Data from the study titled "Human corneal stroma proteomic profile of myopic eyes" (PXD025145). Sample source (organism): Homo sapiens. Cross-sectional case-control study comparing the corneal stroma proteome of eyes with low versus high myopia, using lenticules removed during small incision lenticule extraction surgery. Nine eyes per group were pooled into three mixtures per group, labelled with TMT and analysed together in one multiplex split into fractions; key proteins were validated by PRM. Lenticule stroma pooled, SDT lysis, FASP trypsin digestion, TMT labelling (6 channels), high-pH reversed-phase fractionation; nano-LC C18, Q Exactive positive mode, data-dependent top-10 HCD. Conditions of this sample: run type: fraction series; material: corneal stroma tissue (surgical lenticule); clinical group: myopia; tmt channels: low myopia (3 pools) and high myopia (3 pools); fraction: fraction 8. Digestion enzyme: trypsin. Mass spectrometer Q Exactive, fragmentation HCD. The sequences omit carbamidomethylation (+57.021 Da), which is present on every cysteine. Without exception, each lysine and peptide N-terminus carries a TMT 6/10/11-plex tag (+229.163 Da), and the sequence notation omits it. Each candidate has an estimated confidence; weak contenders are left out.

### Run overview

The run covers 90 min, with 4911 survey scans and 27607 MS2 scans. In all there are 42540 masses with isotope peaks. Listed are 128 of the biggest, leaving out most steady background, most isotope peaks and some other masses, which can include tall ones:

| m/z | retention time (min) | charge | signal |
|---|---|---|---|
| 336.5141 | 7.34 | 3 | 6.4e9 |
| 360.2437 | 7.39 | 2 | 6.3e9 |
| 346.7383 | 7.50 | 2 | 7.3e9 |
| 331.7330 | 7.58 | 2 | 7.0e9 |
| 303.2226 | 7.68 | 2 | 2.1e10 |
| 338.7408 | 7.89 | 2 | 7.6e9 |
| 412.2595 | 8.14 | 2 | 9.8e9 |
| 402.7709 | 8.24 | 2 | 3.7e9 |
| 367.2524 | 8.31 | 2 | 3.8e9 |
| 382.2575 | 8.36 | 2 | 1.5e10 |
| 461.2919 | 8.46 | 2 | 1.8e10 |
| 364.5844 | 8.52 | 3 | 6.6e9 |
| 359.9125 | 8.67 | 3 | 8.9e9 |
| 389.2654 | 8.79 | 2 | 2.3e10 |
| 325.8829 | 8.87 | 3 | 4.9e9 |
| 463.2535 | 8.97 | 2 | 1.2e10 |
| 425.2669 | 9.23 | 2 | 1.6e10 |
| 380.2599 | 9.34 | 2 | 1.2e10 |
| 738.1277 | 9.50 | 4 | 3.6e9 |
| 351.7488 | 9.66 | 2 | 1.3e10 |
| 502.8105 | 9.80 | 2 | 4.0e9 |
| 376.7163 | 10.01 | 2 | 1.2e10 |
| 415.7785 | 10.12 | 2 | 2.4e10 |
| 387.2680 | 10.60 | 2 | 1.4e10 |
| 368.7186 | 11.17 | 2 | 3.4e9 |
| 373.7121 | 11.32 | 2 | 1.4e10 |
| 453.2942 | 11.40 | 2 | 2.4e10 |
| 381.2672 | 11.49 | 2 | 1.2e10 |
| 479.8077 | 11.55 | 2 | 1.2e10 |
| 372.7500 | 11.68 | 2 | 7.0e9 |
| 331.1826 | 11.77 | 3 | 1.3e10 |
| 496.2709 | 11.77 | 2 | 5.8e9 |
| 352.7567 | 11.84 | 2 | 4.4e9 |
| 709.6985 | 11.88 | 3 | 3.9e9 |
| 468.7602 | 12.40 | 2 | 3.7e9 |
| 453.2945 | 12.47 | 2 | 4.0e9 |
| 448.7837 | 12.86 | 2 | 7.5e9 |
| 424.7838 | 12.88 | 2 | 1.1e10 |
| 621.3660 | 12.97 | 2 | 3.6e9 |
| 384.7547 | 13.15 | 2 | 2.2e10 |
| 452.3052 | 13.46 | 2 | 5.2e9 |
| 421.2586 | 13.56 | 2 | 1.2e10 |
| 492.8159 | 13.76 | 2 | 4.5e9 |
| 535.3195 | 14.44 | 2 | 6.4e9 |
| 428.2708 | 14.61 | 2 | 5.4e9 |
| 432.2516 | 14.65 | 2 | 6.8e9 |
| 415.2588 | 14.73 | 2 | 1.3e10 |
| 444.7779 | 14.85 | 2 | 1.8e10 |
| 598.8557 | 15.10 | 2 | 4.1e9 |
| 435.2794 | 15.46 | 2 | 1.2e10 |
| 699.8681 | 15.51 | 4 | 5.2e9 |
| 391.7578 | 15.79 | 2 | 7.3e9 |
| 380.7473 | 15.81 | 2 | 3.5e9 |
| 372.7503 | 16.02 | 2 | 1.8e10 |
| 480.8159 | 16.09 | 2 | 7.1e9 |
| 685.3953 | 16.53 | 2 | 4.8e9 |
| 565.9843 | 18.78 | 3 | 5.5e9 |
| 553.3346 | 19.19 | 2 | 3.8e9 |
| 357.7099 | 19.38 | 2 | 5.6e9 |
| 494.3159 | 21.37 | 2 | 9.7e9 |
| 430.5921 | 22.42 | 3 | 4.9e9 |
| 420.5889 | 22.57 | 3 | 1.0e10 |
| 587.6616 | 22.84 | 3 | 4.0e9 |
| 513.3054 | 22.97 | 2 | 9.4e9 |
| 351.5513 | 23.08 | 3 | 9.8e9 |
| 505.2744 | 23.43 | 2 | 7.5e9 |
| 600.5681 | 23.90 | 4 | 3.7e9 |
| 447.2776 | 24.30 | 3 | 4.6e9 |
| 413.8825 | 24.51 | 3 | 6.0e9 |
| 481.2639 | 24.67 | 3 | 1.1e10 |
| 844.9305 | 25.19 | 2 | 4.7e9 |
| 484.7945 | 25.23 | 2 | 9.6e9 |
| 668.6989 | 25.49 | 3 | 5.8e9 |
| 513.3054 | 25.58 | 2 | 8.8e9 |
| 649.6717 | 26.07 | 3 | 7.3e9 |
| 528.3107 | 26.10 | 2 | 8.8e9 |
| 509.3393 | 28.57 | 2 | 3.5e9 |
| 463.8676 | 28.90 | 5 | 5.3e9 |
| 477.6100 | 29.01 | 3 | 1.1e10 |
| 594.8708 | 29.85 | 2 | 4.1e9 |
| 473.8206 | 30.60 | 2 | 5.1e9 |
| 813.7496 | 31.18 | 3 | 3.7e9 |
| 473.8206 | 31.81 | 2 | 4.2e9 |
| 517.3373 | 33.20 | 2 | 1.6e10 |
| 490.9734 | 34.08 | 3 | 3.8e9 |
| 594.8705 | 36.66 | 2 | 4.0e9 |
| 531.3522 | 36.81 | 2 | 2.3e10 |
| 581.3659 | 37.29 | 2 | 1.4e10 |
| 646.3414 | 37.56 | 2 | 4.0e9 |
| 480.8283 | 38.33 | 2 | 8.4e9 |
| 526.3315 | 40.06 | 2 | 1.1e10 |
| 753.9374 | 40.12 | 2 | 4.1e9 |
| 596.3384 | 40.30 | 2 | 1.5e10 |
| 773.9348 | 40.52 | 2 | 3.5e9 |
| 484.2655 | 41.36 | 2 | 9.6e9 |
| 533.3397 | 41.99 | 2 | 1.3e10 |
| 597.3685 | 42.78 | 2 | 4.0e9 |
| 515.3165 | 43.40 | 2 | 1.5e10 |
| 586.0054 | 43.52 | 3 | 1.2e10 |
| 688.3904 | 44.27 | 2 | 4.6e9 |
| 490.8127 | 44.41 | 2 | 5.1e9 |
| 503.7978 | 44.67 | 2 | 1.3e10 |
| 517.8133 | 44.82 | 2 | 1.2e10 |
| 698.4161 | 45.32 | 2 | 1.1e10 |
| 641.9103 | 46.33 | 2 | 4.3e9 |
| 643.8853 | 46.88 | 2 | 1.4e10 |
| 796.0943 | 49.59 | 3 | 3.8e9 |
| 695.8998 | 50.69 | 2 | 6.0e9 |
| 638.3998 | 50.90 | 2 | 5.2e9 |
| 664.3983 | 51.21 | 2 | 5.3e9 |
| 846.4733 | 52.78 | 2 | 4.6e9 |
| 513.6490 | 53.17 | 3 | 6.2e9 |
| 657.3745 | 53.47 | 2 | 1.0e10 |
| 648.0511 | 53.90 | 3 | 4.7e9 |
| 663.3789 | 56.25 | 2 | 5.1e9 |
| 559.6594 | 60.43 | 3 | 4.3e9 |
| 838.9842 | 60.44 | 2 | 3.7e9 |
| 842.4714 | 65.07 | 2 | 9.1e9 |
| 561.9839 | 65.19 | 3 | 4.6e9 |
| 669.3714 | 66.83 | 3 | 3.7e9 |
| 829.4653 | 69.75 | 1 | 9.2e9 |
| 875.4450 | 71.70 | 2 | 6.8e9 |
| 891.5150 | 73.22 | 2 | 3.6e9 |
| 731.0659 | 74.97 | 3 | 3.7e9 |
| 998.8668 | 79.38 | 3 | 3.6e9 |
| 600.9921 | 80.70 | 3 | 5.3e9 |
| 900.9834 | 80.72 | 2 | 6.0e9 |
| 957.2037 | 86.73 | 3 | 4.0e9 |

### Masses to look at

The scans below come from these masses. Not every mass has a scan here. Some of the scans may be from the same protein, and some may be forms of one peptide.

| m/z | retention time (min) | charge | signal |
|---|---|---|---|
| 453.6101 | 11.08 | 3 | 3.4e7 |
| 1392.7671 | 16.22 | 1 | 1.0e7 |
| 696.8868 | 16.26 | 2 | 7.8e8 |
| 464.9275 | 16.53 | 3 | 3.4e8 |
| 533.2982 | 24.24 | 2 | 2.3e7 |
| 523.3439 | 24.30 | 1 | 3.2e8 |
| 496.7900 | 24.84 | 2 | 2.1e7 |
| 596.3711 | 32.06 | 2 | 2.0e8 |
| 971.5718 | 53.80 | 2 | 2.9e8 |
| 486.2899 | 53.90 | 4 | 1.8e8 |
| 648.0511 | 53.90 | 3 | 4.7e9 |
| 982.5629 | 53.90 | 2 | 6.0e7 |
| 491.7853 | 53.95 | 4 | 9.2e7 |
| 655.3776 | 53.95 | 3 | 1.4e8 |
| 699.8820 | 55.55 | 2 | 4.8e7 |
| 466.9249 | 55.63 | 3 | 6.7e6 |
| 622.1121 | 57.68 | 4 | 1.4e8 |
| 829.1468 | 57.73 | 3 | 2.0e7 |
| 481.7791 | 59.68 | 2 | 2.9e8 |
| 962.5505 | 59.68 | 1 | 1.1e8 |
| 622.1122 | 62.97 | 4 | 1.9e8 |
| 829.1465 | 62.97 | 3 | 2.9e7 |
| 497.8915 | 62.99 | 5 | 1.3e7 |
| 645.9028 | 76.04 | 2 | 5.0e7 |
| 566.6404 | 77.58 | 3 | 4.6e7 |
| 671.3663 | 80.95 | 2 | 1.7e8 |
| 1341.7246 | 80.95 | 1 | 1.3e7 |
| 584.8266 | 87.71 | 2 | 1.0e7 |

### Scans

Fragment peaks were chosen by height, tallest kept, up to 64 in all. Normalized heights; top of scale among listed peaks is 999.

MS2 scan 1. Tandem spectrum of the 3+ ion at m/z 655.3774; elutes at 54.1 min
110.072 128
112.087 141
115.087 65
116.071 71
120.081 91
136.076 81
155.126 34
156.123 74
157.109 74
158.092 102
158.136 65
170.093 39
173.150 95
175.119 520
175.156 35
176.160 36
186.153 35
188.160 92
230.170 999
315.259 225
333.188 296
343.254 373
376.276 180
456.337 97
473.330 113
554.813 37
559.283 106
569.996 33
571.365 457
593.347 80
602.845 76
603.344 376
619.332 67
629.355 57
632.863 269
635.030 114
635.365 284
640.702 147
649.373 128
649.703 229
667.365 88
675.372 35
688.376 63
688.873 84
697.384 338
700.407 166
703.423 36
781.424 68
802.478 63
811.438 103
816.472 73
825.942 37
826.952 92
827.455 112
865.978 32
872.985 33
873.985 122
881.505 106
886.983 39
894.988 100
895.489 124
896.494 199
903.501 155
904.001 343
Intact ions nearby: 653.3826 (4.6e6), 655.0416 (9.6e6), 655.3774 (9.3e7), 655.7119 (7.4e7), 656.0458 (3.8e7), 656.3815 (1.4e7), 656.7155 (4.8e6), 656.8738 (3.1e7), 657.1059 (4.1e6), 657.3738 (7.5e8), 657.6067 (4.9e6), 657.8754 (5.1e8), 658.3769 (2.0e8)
Candidates: none found

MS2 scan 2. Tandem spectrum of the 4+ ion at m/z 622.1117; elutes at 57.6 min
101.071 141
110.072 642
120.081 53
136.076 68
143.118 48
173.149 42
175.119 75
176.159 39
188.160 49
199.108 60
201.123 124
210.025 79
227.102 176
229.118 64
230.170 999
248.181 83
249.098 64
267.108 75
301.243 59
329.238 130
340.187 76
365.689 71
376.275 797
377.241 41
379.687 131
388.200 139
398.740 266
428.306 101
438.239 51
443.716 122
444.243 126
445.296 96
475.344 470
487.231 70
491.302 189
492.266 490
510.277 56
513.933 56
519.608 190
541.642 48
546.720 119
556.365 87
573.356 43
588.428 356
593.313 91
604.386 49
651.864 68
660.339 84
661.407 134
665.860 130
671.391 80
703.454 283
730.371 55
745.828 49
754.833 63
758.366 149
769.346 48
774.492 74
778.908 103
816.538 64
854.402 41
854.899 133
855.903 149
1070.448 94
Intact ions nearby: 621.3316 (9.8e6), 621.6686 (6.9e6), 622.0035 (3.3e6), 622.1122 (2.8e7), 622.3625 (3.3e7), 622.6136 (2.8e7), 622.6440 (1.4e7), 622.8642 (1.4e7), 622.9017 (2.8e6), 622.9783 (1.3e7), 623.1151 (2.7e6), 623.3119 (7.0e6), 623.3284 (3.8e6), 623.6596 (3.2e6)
Candidates:
#1 FDEHQSKPEILN[Deamidated]LVK, 99%
Protein: Collagen alpha-3(VI) chain (COL6A3, P12111)
Marked peaks:
101.071 141 imm. Q
110.072 642 imm. H
120.081 53 imm. F
136.076 68 none
143.118 48 none
173.149 42 none
175.119 75 none
176.159 39 none
188.160 49 none
199.108 60 int(PE-CO)
201.123 124 int(LN[Deamidated]-CO)
210.025 79 none
227.102 176 int(PE)
229.118 64 int(LN[Deamidated])
230.170 999 cleaved tag
248.181 83 none
249.098 64 int(EH-H2O)
267.108 75 int(EH)
301.243 59 none
329.238 130 none
340.187 76 int(PEI)
365.689 71 none
376.275 797 y1
377.241 41 b1
379.687 131 b4^2
388.200 139 none
398.740 266 none
428.306 101 none
438.239 51 none
443.716 122 b5^2
444.243 126 b7^3
445.296 96 int(SK)
475.344 470 y2
487.231 70 b6^2
491.302 189 none
492.266 490 b2
510.277 56 none
513.933 56 none
519.608 190 b9^3
541.642 48 none
546.720 119 none
556.365 87 none
573.356 43 int(QSK)
588.428 356 y3
593.313 91 a3
604.386 49 none
651.864 68 none
660.339 84 none
661.407 134 none
665.860 130 b7^2
671.391 80 int(SKPE)
703.454 283 y4
730.371 55 a4
745.828 49 none
754.833 63 none
758.366 149 b4
769.346 48 none
774.492 74 none
778.908 103 b9^2
816.538 64 y5
854.402 41 none
854.899 133 none
855.903 149 none
1070.448 94 none

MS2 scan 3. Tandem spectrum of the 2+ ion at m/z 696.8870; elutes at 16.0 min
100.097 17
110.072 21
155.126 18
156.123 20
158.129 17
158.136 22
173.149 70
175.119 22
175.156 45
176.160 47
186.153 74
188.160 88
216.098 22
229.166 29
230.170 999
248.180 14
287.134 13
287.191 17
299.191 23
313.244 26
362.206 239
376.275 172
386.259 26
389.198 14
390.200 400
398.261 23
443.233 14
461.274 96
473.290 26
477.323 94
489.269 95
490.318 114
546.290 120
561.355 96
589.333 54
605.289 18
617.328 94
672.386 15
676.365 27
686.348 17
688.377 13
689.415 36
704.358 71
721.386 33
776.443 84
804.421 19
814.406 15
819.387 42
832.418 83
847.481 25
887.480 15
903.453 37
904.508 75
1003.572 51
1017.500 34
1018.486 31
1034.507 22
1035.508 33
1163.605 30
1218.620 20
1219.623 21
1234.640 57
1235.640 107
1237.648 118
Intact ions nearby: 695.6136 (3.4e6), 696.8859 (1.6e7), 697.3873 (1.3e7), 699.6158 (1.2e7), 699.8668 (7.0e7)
Candidates:
#1 CVGASQANK, 99%
Protein: Collagen alpha-3(VI) chain (COL6A3, P12111)
Marked peaks:
100.097 17 none
110.072 21 none
155.126 18 none
156.123 20 none
158.129 17 none
158.136 22 none
173.149 70 none
175.119 22 none
175.156 45 none
176.160 47 none
186.153 74 none
188.160 88 none
216.098 22 int(SQ)
229.166 29 none
230.170 999 cleaved tag
248.180 14 none
287.134 13 int(ASQ)
287.191 17 none
299.191 23 none
313.244 26 none
362.206 239 a1
376.275 172 y1
386.259 26 none
389.198 14 none
390.200 400 b1
398.261 23 none
443.233 14 none
461.274 96 a2
473.290 26 y2-NH3
477.323 94 none
489.269 95 b2
490.318 114 y2
546.290 120 b3
561.355 96 y3
589.333 54 a4
605.289 18 none
617.328 94 b4
672.386 15 y4-NH3
676.365 27 a5
686.348 17 b5-H2O
688.377 13 prec-NH3^2
689.415 36 y4
704.358 71 b5
721.386 33 none
776.443 84 y5
804.421 19 a6
814.406 15 b6-H2O
819.387 42 none
832.418 83 b6
847.481 25 y6
887.480 15 y7-NH3
903.453 37 b7
904.508 75 y7
1003.572 51 y8
1017.500 34 b8
1018.486 31 none
1034.507 22 none
1035.508 33 none
1163.605 30 none
1218.620 20 none
1219.623 21 none
1234.640 57 none
1235.640 107 none
1237.648 118 none

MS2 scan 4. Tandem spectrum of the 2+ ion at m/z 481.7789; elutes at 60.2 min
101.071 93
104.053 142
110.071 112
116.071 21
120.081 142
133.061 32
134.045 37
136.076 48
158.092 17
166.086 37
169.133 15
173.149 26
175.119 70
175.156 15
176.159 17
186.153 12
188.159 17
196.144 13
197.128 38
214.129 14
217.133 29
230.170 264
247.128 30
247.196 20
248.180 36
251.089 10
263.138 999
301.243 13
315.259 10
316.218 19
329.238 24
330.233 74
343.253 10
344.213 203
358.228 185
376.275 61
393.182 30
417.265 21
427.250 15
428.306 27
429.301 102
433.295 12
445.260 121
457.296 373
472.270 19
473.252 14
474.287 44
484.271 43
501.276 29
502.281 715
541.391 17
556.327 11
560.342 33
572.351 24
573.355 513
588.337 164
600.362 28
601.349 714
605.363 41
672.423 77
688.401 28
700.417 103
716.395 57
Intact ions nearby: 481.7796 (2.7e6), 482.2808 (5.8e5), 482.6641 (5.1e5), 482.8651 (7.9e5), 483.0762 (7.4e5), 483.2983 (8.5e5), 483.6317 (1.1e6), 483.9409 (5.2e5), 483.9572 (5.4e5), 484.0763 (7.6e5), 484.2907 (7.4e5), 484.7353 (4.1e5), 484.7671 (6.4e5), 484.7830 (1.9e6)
Candidates:
#1 QSGVVPF, 95%
Protein: Collagen alpha-3(VI) chain (COL6A3, P12111)
Marked peaks:
101.071 93 imm. Q
104.053 142 none
110.071 112 none
116.071 21 none
120.081 142 imm. F
133.061 32 none
134.045 37 none
136.076 48 none
158.092 17 none
166.086 37 y1
169.133 15 int(VP-CO)
173.149 26 none
175.119 70 none
175.156 15 none
176.159 17 none
186.153 12 none
188.159 17 none
196.144 13 none
197.128 38 int(VP)
214.129 14 none
217.133 29 none
230.170 264 cleaved tag
247.128 30 none
247.196 20 none
248.180 36 none
251.089 10 none
263.138 999 y2
301.243 13 none
315.259 10 none
316.218 19 none
329.238 24 none
330.233 74 a1
343.253 10 none
344.213 203 none
358.228 185 b1
376.275 61 none
393.182 30 none
417.265 21 a2
427.250 15 b2-H2O
428.306 27 none
429.301 102 none
433.295 12 none
445.260 121 b2
457.296 373 none
472.270 19 none
473.252 14 none
474.287 44 a3
484.271 43 b3-H2O
501.276 29 none
502.281 715 b3
541.391 17 none
556.327 11 none
560.342 33 none
572.351 24 none
573.355 513 a4
588.337 164 none
600.362 28 none
601.349 714 b4
605.363 41 none
672.423 77 a5
688.401 28 none
700.417 103 b5
716.395 57 none

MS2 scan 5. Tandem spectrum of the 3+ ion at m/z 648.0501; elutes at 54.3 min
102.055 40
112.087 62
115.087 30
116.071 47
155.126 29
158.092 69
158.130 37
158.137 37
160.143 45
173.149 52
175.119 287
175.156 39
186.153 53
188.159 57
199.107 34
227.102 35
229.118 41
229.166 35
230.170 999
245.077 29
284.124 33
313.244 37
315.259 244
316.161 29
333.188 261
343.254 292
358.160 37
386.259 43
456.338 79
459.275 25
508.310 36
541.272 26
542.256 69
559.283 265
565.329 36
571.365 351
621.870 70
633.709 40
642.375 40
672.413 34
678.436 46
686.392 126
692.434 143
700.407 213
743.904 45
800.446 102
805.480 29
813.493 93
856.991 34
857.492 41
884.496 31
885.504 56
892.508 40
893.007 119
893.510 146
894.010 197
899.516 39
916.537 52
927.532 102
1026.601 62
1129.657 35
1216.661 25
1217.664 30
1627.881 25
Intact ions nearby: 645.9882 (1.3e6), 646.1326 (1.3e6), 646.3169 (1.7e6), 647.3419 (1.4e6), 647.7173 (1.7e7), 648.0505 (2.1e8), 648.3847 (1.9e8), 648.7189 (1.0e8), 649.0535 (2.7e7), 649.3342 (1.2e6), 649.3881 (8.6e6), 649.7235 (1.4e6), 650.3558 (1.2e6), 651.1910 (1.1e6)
Candidates:
#1 IIDELNVKPEGTR, 99%
Protein: Collagen alpha-3(VI) chain (COL6A3, P12111)
Marked peaks:
102.055 40 imm. E
112.087 62 imm. R-NH3
115.087 30 none
116.071 47 none
155.126 29 none
158.092 69 y1-NH3
158.130 37 none
158.137 37 none
160.143 45 none
173.149 52 none
175.119 287 y1
175.156 39 none
186.153 53 none
188.159 57 none
199.107 34 int(PE-CO)
227.102 35 int(PE)
229.118 41 int(ID)
229.166 35 none
230.170 999 cleaved tag
245.077 29 int(DE)
284.124 33 int(PEG)
313.244 37 none
315.259 244 a1
316.161 29 y3-NH3
333.188 261 y3
343.254 292 b1
358.160 37 int(IDE)
386.259 43 none
456.338 79 b2
459.275 25 none
508.310 36 y7^2
541.272 26 y5-H2O
542.256 69 y5-NH3
559.283 265 y5
565.329 36 y8^2
571.365 351 b3
621.870 70 y9^2
633.709 40 none
642.375 40 prec-NH3^3
672.413 34 a4
678.436 46 none
686.392 126 y10^2
692.434 143 b8^2
700.407 213 b4
743.904 45 y11^2
800.446 102 y12^2
805.480 29 b10^2
813.493 93 b5
856.991 34 none
857.492 41 none
884.496 31 none
885.504 56 none
892.508 40 none
893.007 119 none
893.510 146 none
894.010 197 none
899.516 39 y6-NH3
916.537 52 y6
927.532 102 b6
1026.601 62 b7
1129.657 35 y8
1216.661 25 none
1217.664 30 none
1627.881 25 none

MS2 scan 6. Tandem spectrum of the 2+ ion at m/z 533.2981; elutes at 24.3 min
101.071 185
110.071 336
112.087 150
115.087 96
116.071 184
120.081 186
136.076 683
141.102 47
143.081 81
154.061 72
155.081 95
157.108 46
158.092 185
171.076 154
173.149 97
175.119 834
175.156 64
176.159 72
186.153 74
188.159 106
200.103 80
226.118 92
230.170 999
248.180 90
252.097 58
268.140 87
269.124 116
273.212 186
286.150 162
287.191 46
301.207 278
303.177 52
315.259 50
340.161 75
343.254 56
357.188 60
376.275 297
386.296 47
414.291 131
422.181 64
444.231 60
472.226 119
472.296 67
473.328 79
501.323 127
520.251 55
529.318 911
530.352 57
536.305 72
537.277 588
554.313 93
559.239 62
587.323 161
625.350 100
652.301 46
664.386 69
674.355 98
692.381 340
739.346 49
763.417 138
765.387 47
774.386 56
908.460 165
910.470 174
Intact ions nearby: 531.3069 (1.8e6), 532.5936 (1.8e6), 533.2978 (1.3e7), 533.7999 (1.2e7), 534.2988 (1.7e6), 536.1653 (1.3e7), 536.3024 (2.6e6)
Candidates:
#1 ALDYAQR, 99%
Protein: Collagen alpha-3(VI) chain (COL6A3, P12111)
Marked peaks:
101.071 185 imm. Q
110.071 336 none
112.087 150 imm. R-NH3
115.087 96 none
116.071 184 none
120.081 186 none
136.076 683 imm. Y
141.102 47 none
143.081 81 none
154.061 72 none
155.081 95 none
157.108 46 y1-H2O
158.092 185 y1-NH3
171.076 154 none
173.149 97 none
175.119 834 y1
175.156 64 none
176.159 72 none
186.153 74 none
188.159 106 none
200.103 80 int(AQ)
226.118 92 none
230.170 999 cleaved tag
248.180 90 none
252.097 58 none
268.140 87 none
269.124 116 none
273.212 186 a1
286.150 162 y2-NH3
287.191 46 none
301.207 278 b1
303.177 52 y2
315.259 50 none
340.161 75 none
343.254 56 none
357.188 60 y3-NH3
376.275 297 none
386.296 47 a2
414.291 131 b2
422.181 64 none
444.231 60 none
472.226 119 none
472.296 67 none
473.328 79 none
501.323 127 a3
520.251 55 y4-NH3
529.318 911 b3
530.352 57 none
536.305 72 none
537.277 588 y4
554.313 93 none
559.239 62 none
587.323 161 none
625.350 100 none
652.301 46 y5
664.386 69 a4
674.355 98 none
692.381 340 b4
739.346 49 none
763.417 138 b5
765.387 47 y6
774.386 56 none
908.460 165 none
910.470 174 none

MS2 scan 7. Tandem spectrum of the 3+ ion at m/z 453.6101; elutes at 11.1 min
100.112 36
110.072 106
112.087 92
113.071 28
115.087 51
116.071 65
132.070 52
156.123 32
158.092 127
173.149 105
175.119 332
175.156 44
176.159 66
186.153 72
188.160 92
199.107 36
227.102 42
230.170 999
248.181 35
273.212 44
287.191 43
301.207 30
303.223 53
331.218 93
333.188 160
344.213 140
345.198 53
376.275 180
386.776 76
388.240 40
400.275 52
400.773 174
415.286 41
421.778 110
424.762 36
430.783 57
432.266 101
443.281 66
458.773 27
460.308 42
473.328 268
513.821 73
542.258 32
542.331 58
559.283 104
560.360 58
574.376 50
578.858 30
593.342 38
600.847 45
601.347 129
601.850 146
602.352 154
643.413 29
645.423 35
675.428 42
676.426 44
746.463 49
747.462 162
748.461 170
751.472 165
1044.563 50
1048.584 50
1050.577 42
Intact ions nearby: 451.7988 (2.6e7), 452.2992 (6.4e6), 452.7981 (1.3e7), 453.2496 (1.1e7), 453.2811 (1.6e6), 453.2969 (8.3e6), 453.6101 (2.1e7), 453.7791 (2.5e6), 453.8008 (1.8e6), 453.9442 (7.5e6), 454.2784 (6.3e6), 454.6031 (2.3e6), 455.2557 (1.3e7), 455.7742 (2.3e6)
Relative to scan 5, the neutral mass is about 583.32 Da lighter. The peaks in common include that scan's y1, y3 and y5. Shifted by that mass, divided by the ion's charge: scan 5's b6 to 344.213 (b1 here), b7 to 443.281 (b2 here), b8^2 to 400.773 (b3^2 here), b10^2 to 513.821 (b5^2 here).
Candidates:
#1 NVKPEGTR, 99%
Protein: Collagen alpha-3(VI) chain (COL6A3, P12111)
Marked peaks:
100.112 36 none
110.072 106 none
112.087 92 imm. R-NH3
113.071 28 none
115.087 51 none
116.071 65 none
132.070 52 none
156.123 32 none
158.092 127 y1-NH3
173.149 105 none
175.119 332 y1
175.156 44 none
176.159 66 none
186.153 72 none
188.160 92 none
199.107 36 none
227.102 42 none
230.170 999 cleaved tag
248.181 35 none
273.212 44 none
287.191 43 none
301.207 30 none
303.223 53 none
331.218 93 none
333.188 160 y3
344.213 140 b1
345.198 53 none
376.275 180 none
386.776 76 none
388.240 40 none
400.275 52 none
400.773 174 b3^2
415.286 41 a2
421.778 110 none
424.762 36 none
430.783 57 none
432.266 101 none
443.281 66 b2
458.773 27 y6^2
460.308 42 none
473.328 268 none
513.821 73 b5^2
542.258 32 y5-NH3
542.331 58 b6^2
559.283 104 y5
560.360 58 none
574.376 50 none
578.858 30 none
593.342 38 none
600.847 45 none
601.347 129 none
601.850 146 none
602.352 154 none
643.413 29 none
645.423 35 none
675.428 42 none
676.426 44 none
746.463 49 none
747.462 162 none
748.461 170 none
751.472 165 none
1044.563 50 none
1048.584 50 none
1050.577 42 none

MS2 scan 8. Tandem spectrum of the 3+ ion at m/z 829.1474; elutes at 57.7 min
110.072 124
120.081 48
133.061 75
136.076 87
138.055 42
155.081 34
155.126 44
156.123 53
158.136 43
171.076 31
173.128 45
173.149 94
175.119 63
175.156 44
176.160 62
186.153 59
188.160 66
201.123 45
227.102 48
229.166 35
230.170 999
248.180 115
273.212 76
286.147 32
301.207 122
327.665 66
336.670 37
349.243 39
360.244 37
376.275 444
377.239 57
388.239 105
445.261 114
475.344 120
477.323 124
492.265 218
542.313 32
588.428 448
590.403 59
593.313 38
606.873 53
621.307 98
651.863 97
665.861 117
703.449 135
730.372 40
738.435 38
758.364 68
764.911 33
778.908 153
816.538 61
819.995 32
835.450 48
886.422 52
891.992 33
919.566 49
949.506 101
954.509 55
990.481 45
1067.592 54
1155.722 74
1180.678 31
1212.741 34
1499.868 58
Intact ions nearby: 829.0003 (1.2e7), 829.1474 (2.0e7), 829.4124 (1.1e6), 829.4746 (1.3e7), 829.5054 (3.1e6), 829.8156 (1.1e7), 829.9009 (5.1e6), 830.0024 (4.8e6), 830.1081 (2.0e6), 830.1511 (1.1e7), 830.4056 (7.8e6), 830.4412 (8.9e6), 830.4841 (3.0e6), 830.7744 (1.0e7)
Same neutral mass as scan 2, in a different charge state and at about the same time. The peaks in common include that scan's b4, b7^2, b9^2, y1, y2, y3, y4 and y5.
Candidates:
#1 FDEHQSKPEILN[Deamidated]LVK, 99%
Protein: Collagen alpha-3(VI) chain (COL6A3, P12111)
Marked peaks:
110.072 124 imm. H
120.081 48 imm. F
133.061 75 none
136.076 87 none
138.055 42 none
155.081 34 none
155.126 44 none
156.123 53 none
158.136 43 none
171.076 31 none
173.128 45 none
173.149 94 none
175.119 63 none
175.156 44 none
176.160 62 none
186.153 59 none
188.160 66 none
201.123 45 none
227.102 48 int(PE)
229.166 35 none
230.170 999 cleaved tag
248.180 115 none
273.212 76 none
286.147 32 none
301.207 122 none
327.665 66 none
336.670 37 none
349.243 39 a1
360.244 37 none
376.275 444 y1
377.239 57 b1
388.239 105 none
445.261 114 none
475.344 120 y2
477.323 124 none
492.265 218 b2
542.313 32 none
588.428 448 y3
590.403 59 none
593.313 38 a3
606.873 53 none
621.307 98 b3
651.863 97 none
665.861 117 b7^2
703.449 135 y4
730.372 40 a4
738.435 38 none
758.364 68 b4
764.911 33 none
778.908 153 b9^2
816.538 61 y5
819.995 32 none
835.450 48 b10^2
886.422 52 b5
891.992 33 b11^2
919.566 49 none
949.506 101 b12^2
954.509 55 none
990.481 45 none
1067.592 54 none
1155.722 74 y8
1180.678 31 none
1212.741 34 none
1499.868 58 none

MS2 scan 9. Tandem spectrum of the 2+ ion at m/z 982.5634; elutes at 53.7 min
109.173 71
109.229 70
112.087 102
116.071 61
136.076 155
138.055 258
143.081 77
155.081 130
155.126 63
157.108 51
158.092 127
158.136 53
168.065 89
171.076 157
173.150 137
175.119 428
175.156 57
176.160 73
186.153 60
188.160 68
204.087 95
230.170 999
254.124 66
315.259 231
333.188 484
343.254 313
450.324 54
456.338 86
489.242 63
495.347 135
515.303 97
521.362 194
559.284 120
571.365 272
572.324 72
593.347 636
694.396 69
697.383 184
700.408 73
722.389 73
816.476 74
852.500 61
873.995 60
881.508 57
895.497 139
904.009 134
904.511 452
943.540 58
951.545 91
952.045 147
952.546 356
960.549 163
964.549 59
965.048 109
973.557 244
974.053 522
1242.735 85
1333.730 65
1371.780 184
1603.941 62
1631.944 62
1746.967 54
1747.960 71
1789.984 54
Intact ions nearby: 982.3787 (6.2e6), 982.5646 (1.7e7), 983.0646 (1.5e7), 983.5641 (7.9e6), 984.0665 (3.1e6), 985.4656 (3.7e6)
Relative to scan 5, this peptide measures about 21.98 Da heavier. The peaks in common include scan 5's b1, b2, y1, y3 and y5. Shifted by that mass, divided by the ion's charge: that scan's b3 to 593.347, b4 to 722.389, b10^2 to 816.476.
Candidates:
#1 IIDELNVKPEGTR plus a sodium ion in place of a proton (+21.982 Da), site not determined, 90%
Protein: Collagen alpha-3(VI) chain (COL6A3, P12111)
Marked peaks:
109.173 71 none
109.229 70 none
112.087 102 imm. R-NH3
116.071 61 none
136.076 155 none
138.055 258 none
143.081 77 none
155.081 130 none
155.126 63 none
157.108 51 y1-H2O
158.092 127 y1-NH3
158.136 53 none
168.065 89 none
171.076 157 none
173.150 137 none
175.119 428 y1
175.156 57 none
176.160 73 none
186.153 60 none
188.160 68 none
204.087 95 none
230.170 999 cleaved tag
254.124 66 none
315.259 231 a1
333.188 484 y3
343.254 313 b1
450.324 54 none
456.338 86 b2
489.242 63 none
495.347 135 none
515.303 97 none
521.362 194 none
559.284 120 y5
571.365 272 none
572.324 72 none
593.347 636 b3
694.396 69 a4
697.383 184 none
700.408 73 none
722.389 73 b4
816.476 74 b10^2
852.500 61 none
873.995 60 none
881.508 57 none
895.497 139 none
904.009 134 none
904.511 452 none
943.540 58 none
951.545 91 none
952.045 147 none
952.546 356 none
960.549 163 none
964.549 59 none
965.048 109 none
973.557 244 prec-H2O^2
974.053 522 prec-NH3^2
1242.735 85 y9
1333.730 65 none
1371.780 184 y10
1603.941 62 a10
1631.944 62 b10
1746.967 54 none
1747.960 71 none
1789.984 54 none

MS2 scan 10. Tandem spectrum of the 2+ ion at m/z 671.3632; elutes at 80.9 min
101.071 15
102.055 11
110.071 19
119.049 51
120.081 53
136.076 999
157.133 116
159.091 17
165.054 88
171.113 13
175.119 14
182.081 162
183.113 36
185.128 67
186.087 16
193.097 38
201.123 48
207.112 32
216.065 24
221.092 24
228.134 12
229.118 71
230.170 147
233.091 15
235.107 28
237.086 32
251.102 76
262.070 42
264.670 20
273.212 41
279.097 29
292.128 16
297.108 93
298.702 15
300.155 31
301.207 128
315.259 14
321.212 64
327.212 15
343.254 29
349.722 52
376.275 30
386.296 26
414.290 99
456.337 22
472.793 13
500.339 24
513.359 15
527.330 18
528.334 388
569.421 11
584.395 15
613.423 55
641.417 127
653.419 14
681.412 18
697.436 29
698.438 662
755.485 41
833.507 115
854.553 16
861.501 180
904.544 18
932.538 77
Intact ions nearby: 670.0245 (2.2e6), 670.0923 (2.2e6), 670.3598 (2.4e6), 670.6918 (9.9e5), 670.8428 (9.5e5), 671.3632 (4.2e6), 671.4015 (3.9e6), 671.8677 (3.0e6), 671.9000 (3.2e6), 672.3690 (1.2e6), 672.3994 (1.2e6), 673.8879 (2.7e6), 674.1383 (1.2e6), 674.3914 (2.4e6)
Candidates:
#1 ALNLGYALDY, 99%
Protein: Collagen alpha-3(VI) chain (COL6A3, P12111)
Marked peaks:
101.071 15 none
102.055 11 none
110.071 19 none
119.049 51 none
120.081 53 none
136.076 999 imm. Y
157.133 116 int(AL-CO)
159.091 17 none
165.054 88 none
171.113 13 int(LG)
175.119 14 none
182.081 162 y1
183.113 36 none
185.128 67 int(AL)
186.087 16 none
193.097 38 int(GY-CO)
201.123 48 int(LD-CO)
207.112 32 int(YA-CO)
216.065 24 none
221.092 24 int(GY)
228.134 12 int(LN)
229.118 71 int(LD)
230.170 147 cleaved tag
233.091 15 none
235.107 28 int(YA)
237.086 32 none
251.102 76 none
262.070 42 none
264.670 20 none
273.212 41 a1
279.097 29 y2-H2O
292.128 16 int(GYA)
297.108 93 y2
298.702 15 none
300.155 31 int(ALD)
301.207 128 b1
315.259 14 none
321.212 64 none
327.212 15 none
343.254 29 none
349.722 52 none
376.275 30 none
386.296 26 a2
414.290 99 b2
456.337 22 none
472.793 13 none
500.339 24 a3
513.359 15 none
527.330 18 none
528.334 388 b3
569.421 11 none
584.395 15 none
613.423 55 a4
641.417 127 b4
653.419 14 none
681.412 18 b5-NH3
697.436 29 none
698.438 662 b5
755.485 41 none
833.507 115 a6
854.553 16 none
861.501 180 b6
904.544 18 a7
932.538 77 b7

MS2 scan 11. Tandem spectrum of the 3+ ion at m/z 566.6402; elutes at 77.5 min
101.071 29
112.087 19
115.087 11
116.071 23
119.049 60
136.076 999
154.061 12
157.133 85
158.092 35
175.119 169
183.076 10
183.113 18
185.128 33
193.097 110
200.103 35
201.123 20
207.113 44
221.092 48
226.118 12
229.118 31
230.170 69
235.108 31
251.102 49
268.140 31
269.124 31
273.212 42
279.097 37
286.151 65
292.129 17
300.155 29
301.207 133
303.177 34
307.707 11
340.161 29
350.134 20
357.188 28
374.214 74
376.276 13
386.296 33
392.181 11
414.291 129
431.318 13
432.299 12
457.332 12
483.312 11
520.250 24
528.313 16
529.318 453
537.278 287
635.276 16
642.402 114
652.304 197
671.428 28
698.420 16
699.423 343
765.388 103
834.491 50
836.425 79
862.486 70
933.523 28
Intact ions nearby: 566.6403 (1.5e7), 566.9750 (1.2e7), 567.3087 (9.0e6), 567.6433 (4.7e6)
Compared with scan 6, this peptide measures about 632.32 Da heavier. Recurring here: that scan's b1, b2, y1, y2, y4, y5 and y6.
Candidates:
#1 ALN[Deamidated]LGYALDYAQR, 99%
Protein: Collagen alpha-3(VI) chain (COL6A3, P12111)
Marked peaks:
101.071 29 imm. Q
112.087 19 imm. R-NH3
115.087 11 none
116.071 23 none
119.049 60 none
136.076 999 imm. Y
154.061 12 none
157.133 85 int(AL-CO)
158.092 35 y1-NH3
175.119 169 y1
183.076 10 none
183.113 18 none
185.128 33 int(AL)
193.097 110 int(GY-CO)
200.103 35 int(AQ)
201.123 20 int(LN[Deamidated]-CO)
207.113 44 int(YA-CO)
221.092 48 int(GY)
226.118 12 none
229.118 31 int(LN[Deamidated])
230.170 69 cleaved tag
235.108 31 int(YA)
251.102 49 int(DY-CO)
268.140 31 none
269.124 31 none
273.212 42 a1
279.097 37 int(DY)
286.151 65 y2-NH3
292.129 17 int(GYA)
300.155 29 int(ALD)
301.207 133 b1
303.177 34 y2
307.707 11 none
340.161 29 none
350.134 20 int(DYA)
357.188 28 y3-NH3
374.214 74 y3
376.276 13 none
386.296 33 a2
392.181 11 int(LDY)
414.291 129 b2
431.318 13 none
432.299 12 none
457.332 12 none
483.312 11 none
520.250 24 y4-NH3
528.313 16 none
529.318 453 b3
537.278 287 y4
635.276 16 y5-NH3
642.402 114 b4
652.304 197 y5
671.428 28 a5
698.420 16 none
699.423 343 b5
765.388 103 y6
834.491 50 a6
836.425 79 y7
862.486 70 b6
933.523 28 b7

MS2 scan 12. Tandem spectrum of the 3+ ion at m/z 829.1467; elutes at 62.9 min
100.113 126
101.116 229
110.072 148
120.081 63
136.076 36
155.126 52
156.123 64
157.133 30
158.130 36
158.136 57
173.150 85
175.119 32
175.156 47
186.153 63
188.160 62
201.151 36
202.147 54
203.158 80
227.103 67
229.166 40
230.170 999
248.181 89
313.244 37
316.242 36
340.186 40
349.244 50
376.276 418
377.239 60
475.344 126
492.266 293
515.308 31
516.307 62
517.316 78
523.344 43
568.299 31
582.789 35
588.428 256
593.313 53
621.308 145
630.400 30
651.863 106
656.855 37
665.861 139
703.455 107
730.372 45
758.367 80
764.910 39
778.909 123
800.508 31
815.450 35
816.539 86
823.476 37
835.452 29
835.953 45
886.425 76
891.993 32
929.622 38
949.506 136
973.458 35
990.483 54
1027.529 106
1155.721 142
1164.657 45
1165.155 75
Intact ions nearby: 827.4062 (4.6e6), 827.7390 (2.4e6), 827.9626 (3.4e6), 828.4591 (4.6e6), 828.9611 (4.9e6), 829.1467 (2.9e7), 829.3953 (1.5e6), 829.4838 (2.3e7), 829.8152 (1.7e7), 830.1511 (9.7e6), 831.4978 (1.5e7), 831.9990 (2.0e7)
The same neutral mass as scan 2, in a different charge state, but 5 min later. Recurring here: scan 2's b4, b7^2, b9^2, y1, y2, y3, y4 and y5.
Candidates:
#1 FDEHQSKPEILN[Deamidated]LVK, 99%
Protein: Collagen alpha-3(VI) chain (COL6A3, P12111)
Marked peaks:
100.113 126 none
101.116 229 none
110.072 148 imm. H
120.081 63 imm. F
136.076 36 none
155.126 52 none
156.123 64 none
157.133 30 none
158.130 36 none
158.136 57 none
173.150 85 none
175.119 32 none
175.156 47 none
186.153 63 none
188.160 62 none
201.151 36 none
202.147 54 none
203.158 80 none
227.103 67 int(PE)
229.166 40 none
230.170 999 cleaved tag
248.181 89 none
313.244 37 none
316.242 36 none
340.186 40 int(PEI)
349.244 50 a1
376.276 418 y1
377.239 60 b1
475.344 126 y2
492.266 293 b2
515.308 31 none
516.307 62 none
517.316 78 none
523.344 43 none
568.299 31 int(PEILN[Deamidated])
582.789 35 none
588.428 256 y3
593.313 53 a3
621.308 145 b3
630.400 30 none
651.863 106 none
656.855 37 b7-H2O^2
665.861 139 b7^2
703.455 107 y4
730.372 45 a4
758.367 80 b4
764.910 39 none
778.909 123 b9^2
800.508 31 y10^2
815.450 35 none
816.539 86 y5
823.476 37 prec-NH3^3
835.452 29 b10^2
835.953 45 b10^2 13C
886.425 76 b5
891.993 32 b11^2
929.622 38 y6
949.506 136 b12^2
973.458 35 b6
990.483 54 none
1027.529 106 none
1155.721 142 y8
1164.657 45 none
1165.155 75 none

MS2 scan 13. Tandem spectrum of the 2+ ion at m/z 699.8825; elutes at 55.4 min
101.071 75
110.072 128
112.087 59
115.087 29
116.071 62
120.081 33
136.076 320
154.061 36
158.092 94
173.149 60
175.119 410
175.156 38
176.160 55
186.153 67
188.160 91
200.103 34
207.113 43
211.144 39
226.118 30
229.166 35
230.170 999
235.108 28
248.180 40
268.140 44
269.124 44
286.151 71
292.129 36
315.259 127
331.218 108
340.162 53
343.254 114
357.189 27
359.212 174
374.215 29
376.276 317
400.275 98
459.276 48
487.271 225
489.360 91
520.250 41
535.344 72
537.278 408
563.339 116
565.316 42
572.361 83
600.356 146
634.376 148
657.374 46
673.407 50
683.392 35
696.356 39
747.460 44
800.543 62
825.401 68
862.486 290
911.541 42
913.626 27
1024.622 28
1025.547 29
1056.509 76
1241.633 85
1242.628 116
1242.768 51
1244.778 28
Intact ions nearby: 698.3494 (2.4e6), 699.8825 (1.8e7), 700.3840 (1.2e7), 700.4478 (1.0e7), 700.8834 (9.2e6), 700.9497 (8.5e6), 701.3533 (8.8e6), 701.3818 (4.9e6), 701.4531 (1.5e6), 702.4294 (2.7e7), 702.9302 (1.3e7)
Relative to scan 6, the neutral mass is about 333.17 Da heavier. Shared peaks include scan 6's y1 and y4. Moved by the same mass: that scan's b1 to 634.376 (b4 here), b2 to 747.460 (b5 here), b3 to 862.486 (b6 here), b4 to 1025.547 (b7 here).
Candidates:
#1 LGYALDYAQR, 99%
Protein: Collagen alpha-3(VI) chain (COL6A3, P12111)
Marked peaks:
101.071 75 imm. Q
110.072 128 none
112.087 59 imm. R-NH3
115.087 29 none
116.071 62 none
120.081 33 none
136.076 320 imm. Y
154.061 36 none
158.092 94 y1-NH3
173.149 60 none
175.119 410 y1
175.156 38 none
176.160 55 none
186.153 67 none
188.160 91 none
200.103 34 none
207.113 43 none
211.144 39 none
226.118 30 none
229.166 35 none
230.170 999 cleaved tag
235.108 28 none
248.180 40 none
268.140 44 none
269.124 44 none
286.151 71 y2-NH3
292.129 36 int(GYA)
315.259 127 a1
331.218 108 none
340.162 53 none
343.254 114 b1
357.189 27 y3-NH3
359.212 174 none
374.215 29 y3
376.276 317 none
400.275 98 b2
459.276 48 none
487.271 225 none
489.360 91 none
520.250 41 y4-NH3
535.344 72 a3
537.278 408 y4
563.339 116 b3
565.316 42 none
572.361 83 none
600.356 146 none
634.376 148 b4
657.374 46 none
673.407 50 none
683.392 35 none
696.356 39 none
747.460 44 b5
800.543 62 none
825.401 68 none
862.486 290 b6
911.541 42 none
913.626 27 none
1024.622 28 none
1025.547 29 b7
1056.509 76 y9
1241.633 85 none
1242.628 116 none
1242.768 51 none
1244.778 28 none

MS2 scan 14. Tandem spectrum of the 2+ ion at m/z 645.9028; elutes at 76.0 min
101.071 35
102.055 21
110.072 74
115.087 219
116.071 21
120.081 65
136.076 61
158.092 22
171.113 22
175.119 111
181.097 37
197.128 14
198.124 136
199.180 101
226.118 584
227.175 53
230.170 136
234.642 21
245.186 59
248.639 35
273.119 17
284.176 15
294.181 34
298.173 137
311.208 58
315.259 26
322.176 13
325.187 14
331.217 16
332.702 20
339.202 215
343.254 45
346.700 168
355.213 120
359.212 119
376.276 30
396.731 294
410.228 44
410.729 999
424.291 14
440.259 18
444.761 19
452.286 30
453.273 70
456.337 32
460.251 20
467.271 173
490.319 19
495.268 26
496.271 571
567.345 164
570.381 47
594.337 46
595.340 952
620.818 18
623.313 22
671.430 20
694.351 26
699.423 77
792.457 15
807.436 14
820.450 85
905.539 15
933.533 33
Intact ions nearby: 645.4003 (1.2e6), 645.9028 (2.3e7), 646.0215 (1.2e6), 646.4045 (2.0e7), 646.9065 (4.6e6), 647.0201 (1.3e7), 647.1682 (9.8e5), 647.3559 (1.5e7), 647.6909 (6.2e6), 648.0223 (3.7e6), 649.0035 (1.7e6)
Candidates:
#1 EHVPQLLLL, 99%
Protein: Collagen alpha-3(VI) chain (COL6A3, P12111)
Marked peaks:
101.071 35 imm. Q
102.055 21 imm. E
110.072 74 imm. H
115.087 219 none
116.071 21 none
120.081 65 none
136.076 61 none
158.092 22 none
171.113 22 none
175.119 111 none
181.097 37 none
197.128 14 int(VP)
198.124 136 int(PQ-CO)
199.180 101 none
226.118 584 int(PQ)
227.175 53 y2-H2O
230.170 136 cleaved tag
234.642 21 none
245.186 59 y2
248.639 35 none
273.119 17 none
284.176 15 none
294.181 34 none
298.173 137 none
311.208 58 none
315.259 26 none
322.176 13 none
325.187 14 int(VPQ)
331.217 16 a1
332.702 20 none
339.202 215 int(PQL)
343.254 45 none
346.700 168 b4^2
355.213 120 none
359.212 119 b1
376.276 30 none
396.731 294 none
410.228 44 none
410.729 999 b5^2
424.291 14 none
440.259 18 none
444.761 19 none
452.286 30 int(PQLL)
453.273 70 none
456.337 32 none
460.251 20 none
467.271 173 b6^2
490.319 19 none
495.268 26 none
496.271 571 b2
567.345 164 a3
570.381 47 none
594.337 46 none
595.340 952 b3
620.818 18 none
623.313 22 none
671.430 20 none
694.351 26 none
699.423 77 none
792.457 15 a5
807.436 14 none
820.450 85 b5
905.539 15 a6
933.533 33 b6

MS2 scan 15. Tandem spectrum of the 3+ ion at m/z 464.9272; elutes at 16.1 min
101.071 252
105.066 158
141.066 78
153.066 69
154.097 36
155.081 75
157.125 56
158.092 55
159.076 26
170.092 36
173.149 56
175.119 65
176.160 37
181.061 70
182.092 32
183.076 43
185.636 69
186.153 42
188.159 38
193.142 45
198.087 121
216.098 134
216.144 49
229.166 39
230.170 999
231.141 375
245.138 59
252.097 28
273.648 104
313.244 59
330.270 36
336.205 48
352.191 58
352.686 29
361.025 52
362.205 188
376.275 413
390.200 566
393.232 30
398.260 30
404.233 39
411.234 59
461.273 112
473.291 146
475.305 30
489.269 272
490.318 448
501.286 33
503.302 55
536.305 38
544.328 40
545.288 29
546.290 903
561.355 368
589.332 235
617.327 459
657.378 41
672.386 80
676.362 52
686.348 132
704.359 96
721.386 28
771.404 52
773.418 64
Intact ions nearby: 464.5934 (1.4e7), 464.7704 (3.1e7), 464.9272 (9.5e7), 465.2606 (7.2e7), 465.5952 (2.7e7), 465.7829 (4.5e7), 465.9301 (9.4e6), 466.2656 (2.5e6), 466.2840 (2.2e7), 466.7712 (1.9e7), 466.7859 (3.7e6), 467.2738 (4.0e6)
The same neutral mass as scan 3, at another charge and at about the same time. Recurring here: scan 3's b1, b2, b3, b4, b5, y1, y2 and y3.
Candidates:
#1 CVGASQANK, 99%
Protein: Collagen alpha-3(VI) chain (COL6A3, P12111)
Marked peaks:
101.071 252 imm. Q
105.066 158 none
141.066 78 int(AS-H2O)
153.066 69 none
154.097 36 none
155.081 75 none
157.125 56 none
158.092 55 none
159.076 26 int(AS)
170.092 36 none
173.149 56 none
175.119 65 none
176.160 37 none
181.061 70 none
182.092 32 none
183.076 43 none
185.636 69 none
186.153 42 none
188.159 38 none
193.142 45 none
198.087 121 int(SQ-H2O)
216.098 134 int(SQ)
216.144 49 none
229.166 39 none
230.170 999 cleaved tag
231.141 375 none
245.138 59 none
252.097 28 none
273.648 104 none
313.244 59 none
330.270 36 none
336.205 48 none
352.191 58 none
352.686 29 none
361.025 52 none
362.205 188 a1
376.275 413 y1
390.200 566 b1
393.232 30 none
398.260 30 none
404.233 39 none
411.234 59 none
461.273 112 a2
473.291 146 y2-NH3
475.305 30 none
489.269 272 b2
490.318 448 y2
501.286 33 none
503.302 55 none
536.305 38 none
544.328 40 y3-NH3
545.288 29 none
546.290 903 b3
561.355 368 y3
589.332 235 a4
617.327 459 b4
657.378 41 none
672.386 80 y4-NH3
676.362 52 a5
686.348 132 b5-H2O
704.359 96 b5
721.386 28 none
771.404 52 none
773.418 64 none

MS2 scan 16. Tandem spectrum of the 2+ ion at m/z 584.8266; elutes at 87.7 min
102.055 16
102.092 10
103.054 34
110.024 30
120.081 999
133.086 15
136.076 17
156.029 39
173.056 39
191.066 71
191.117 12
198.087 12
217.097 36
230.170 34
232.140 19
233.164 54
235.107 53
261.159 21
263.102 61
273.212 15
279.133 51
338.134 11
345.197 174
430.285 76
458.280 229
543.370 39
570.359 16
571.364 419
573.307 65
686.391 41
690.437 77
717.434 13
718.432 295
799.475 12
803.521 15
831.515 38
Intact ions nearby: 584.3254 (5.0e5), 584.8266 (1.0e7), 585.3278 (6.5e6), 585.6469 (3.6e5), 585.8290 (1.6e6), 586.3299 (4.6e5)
Candidates:
#1 DILFLFDG, 99%
Protein: Collagen alpha-3(VI) chain (COL6A3, P12111)
Marked peaks:
102.055 16 none
102.092 10 none
103.054 34 none
110.024 30 none
120.081 999 imm. F
133.086 15 none
136.076 17 none
156.029 39 none
173.056 39 y2-H2O
191.066 71 y2
191.117 12 none
198.087 12 none
217.097 36 none
230.170 34 cleaved tag
232.140 19 none
233.164 54 int(LF-CO)
235.107 53 int(FD-CO)
261.159 21 int(LF)
263.102 61 int(FD)
273.212 15 none
279.133 51 none
338.134 11 y3
345.197 174 b1
430.285 76 a2
458.280 229 b2
543.370 39 a3
570.359 16 none
571.364 419 b3
573.307 65 none
686.391 41 none
690.437 77 a4
717.434 13 none
718.432 295 b4
799.475 12 none
803.521 15 a5
831.515 38 b5

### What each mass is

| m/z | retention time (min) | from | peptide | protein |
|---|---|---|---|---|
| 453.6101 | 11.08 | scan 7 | NVKPEGTR | COL6A3 |
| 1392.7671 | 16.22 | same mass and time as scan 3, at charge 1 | CVGASQANK | COL6A3 |
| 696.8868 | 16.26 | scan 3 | CVGASQANK | COL6A3 |
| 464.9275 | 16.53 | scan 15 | CVGASQANK | COL6A3 |
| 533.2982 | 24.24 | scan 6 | ALDYAQR | COL6A3 |
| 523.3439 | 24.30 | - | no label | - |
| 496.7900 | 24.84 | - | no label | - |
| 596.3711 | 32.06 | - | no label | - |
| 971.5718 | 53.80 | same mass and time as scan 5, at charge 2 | IIDELNVKPEGTR | COL6A3 |
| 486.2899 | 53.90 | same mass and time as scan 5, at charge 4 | IIDELNVKPEGTR | COL6A3 |
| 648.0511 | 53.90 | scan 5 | IIDELNVKPEGTR | COL6A3 |
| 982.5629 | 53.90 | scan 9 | IIDELNVKPEGTR, carrying a sodium ion in place of a proton (+21.982 Da) at an undetermined site | COL6A3 |
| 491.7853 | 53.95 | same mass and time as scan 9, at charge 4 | IIDELNVKPEGTR plus a sodium ion in place of a proton (+21.982 Da), site not determined | COL6A3 |
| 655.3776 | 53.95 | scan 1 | no label | - |
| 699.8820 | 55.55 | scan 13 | LGYALDYAQR | COL6A3 |
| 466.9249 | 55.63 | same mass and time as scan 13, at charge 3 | LGYALDYAQR | COL6A3 |
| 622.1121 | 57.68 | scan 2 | FDEHQSKPEILN[Deamidated]LVK | COL6A3 |
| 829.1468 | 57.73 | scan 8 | FDEHQSKPEILN[Deamidated]LVK | COL6A3 |
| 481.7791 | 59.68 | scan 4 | QSGVVPF | COL6A3 |
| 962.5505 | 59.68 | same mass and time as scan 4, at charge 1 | QSGVVPF | COL6A3 |
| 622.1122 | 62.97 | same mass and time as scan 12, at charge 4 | FDEHQSKPEILN[Deamidated]LVK | COL6A3 |
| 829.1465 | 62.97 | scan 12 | FDEHQSKPEILN[Deamidated]LVK | COL6A3 |
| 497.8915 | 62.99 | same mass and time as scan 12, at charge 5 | FDEHQSKPEILN[Deamidated]LVK | COL6A3 |
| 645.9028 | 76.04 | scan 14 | EHVPQLLLL | COL6A3 |
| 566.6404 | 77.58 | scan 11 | ALN[Deamidated]LGYALDYAQR | COL6A3 |
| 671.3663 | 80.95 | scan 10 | ALNLGYALDY | COL6A3 |
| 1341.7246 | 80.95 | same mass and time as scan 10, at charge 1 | ALNLGYALDY | COL6A3 |
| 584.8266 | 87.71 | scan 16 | DILFLFDG | COL6A3 |

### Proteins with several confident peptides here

- Scans 2, 3, 4, 5, 6, 7, 8, 9, 10, 11, 12, 13, 14, 15 and 16: 11 peptides of Collagen alpha-3(VI) chain (COL6A3, P12111). These scans cover residues 741-749, 775-783, 837-844, 862-874, 890-904, 913-925 and 965-971 of its 3177 residues.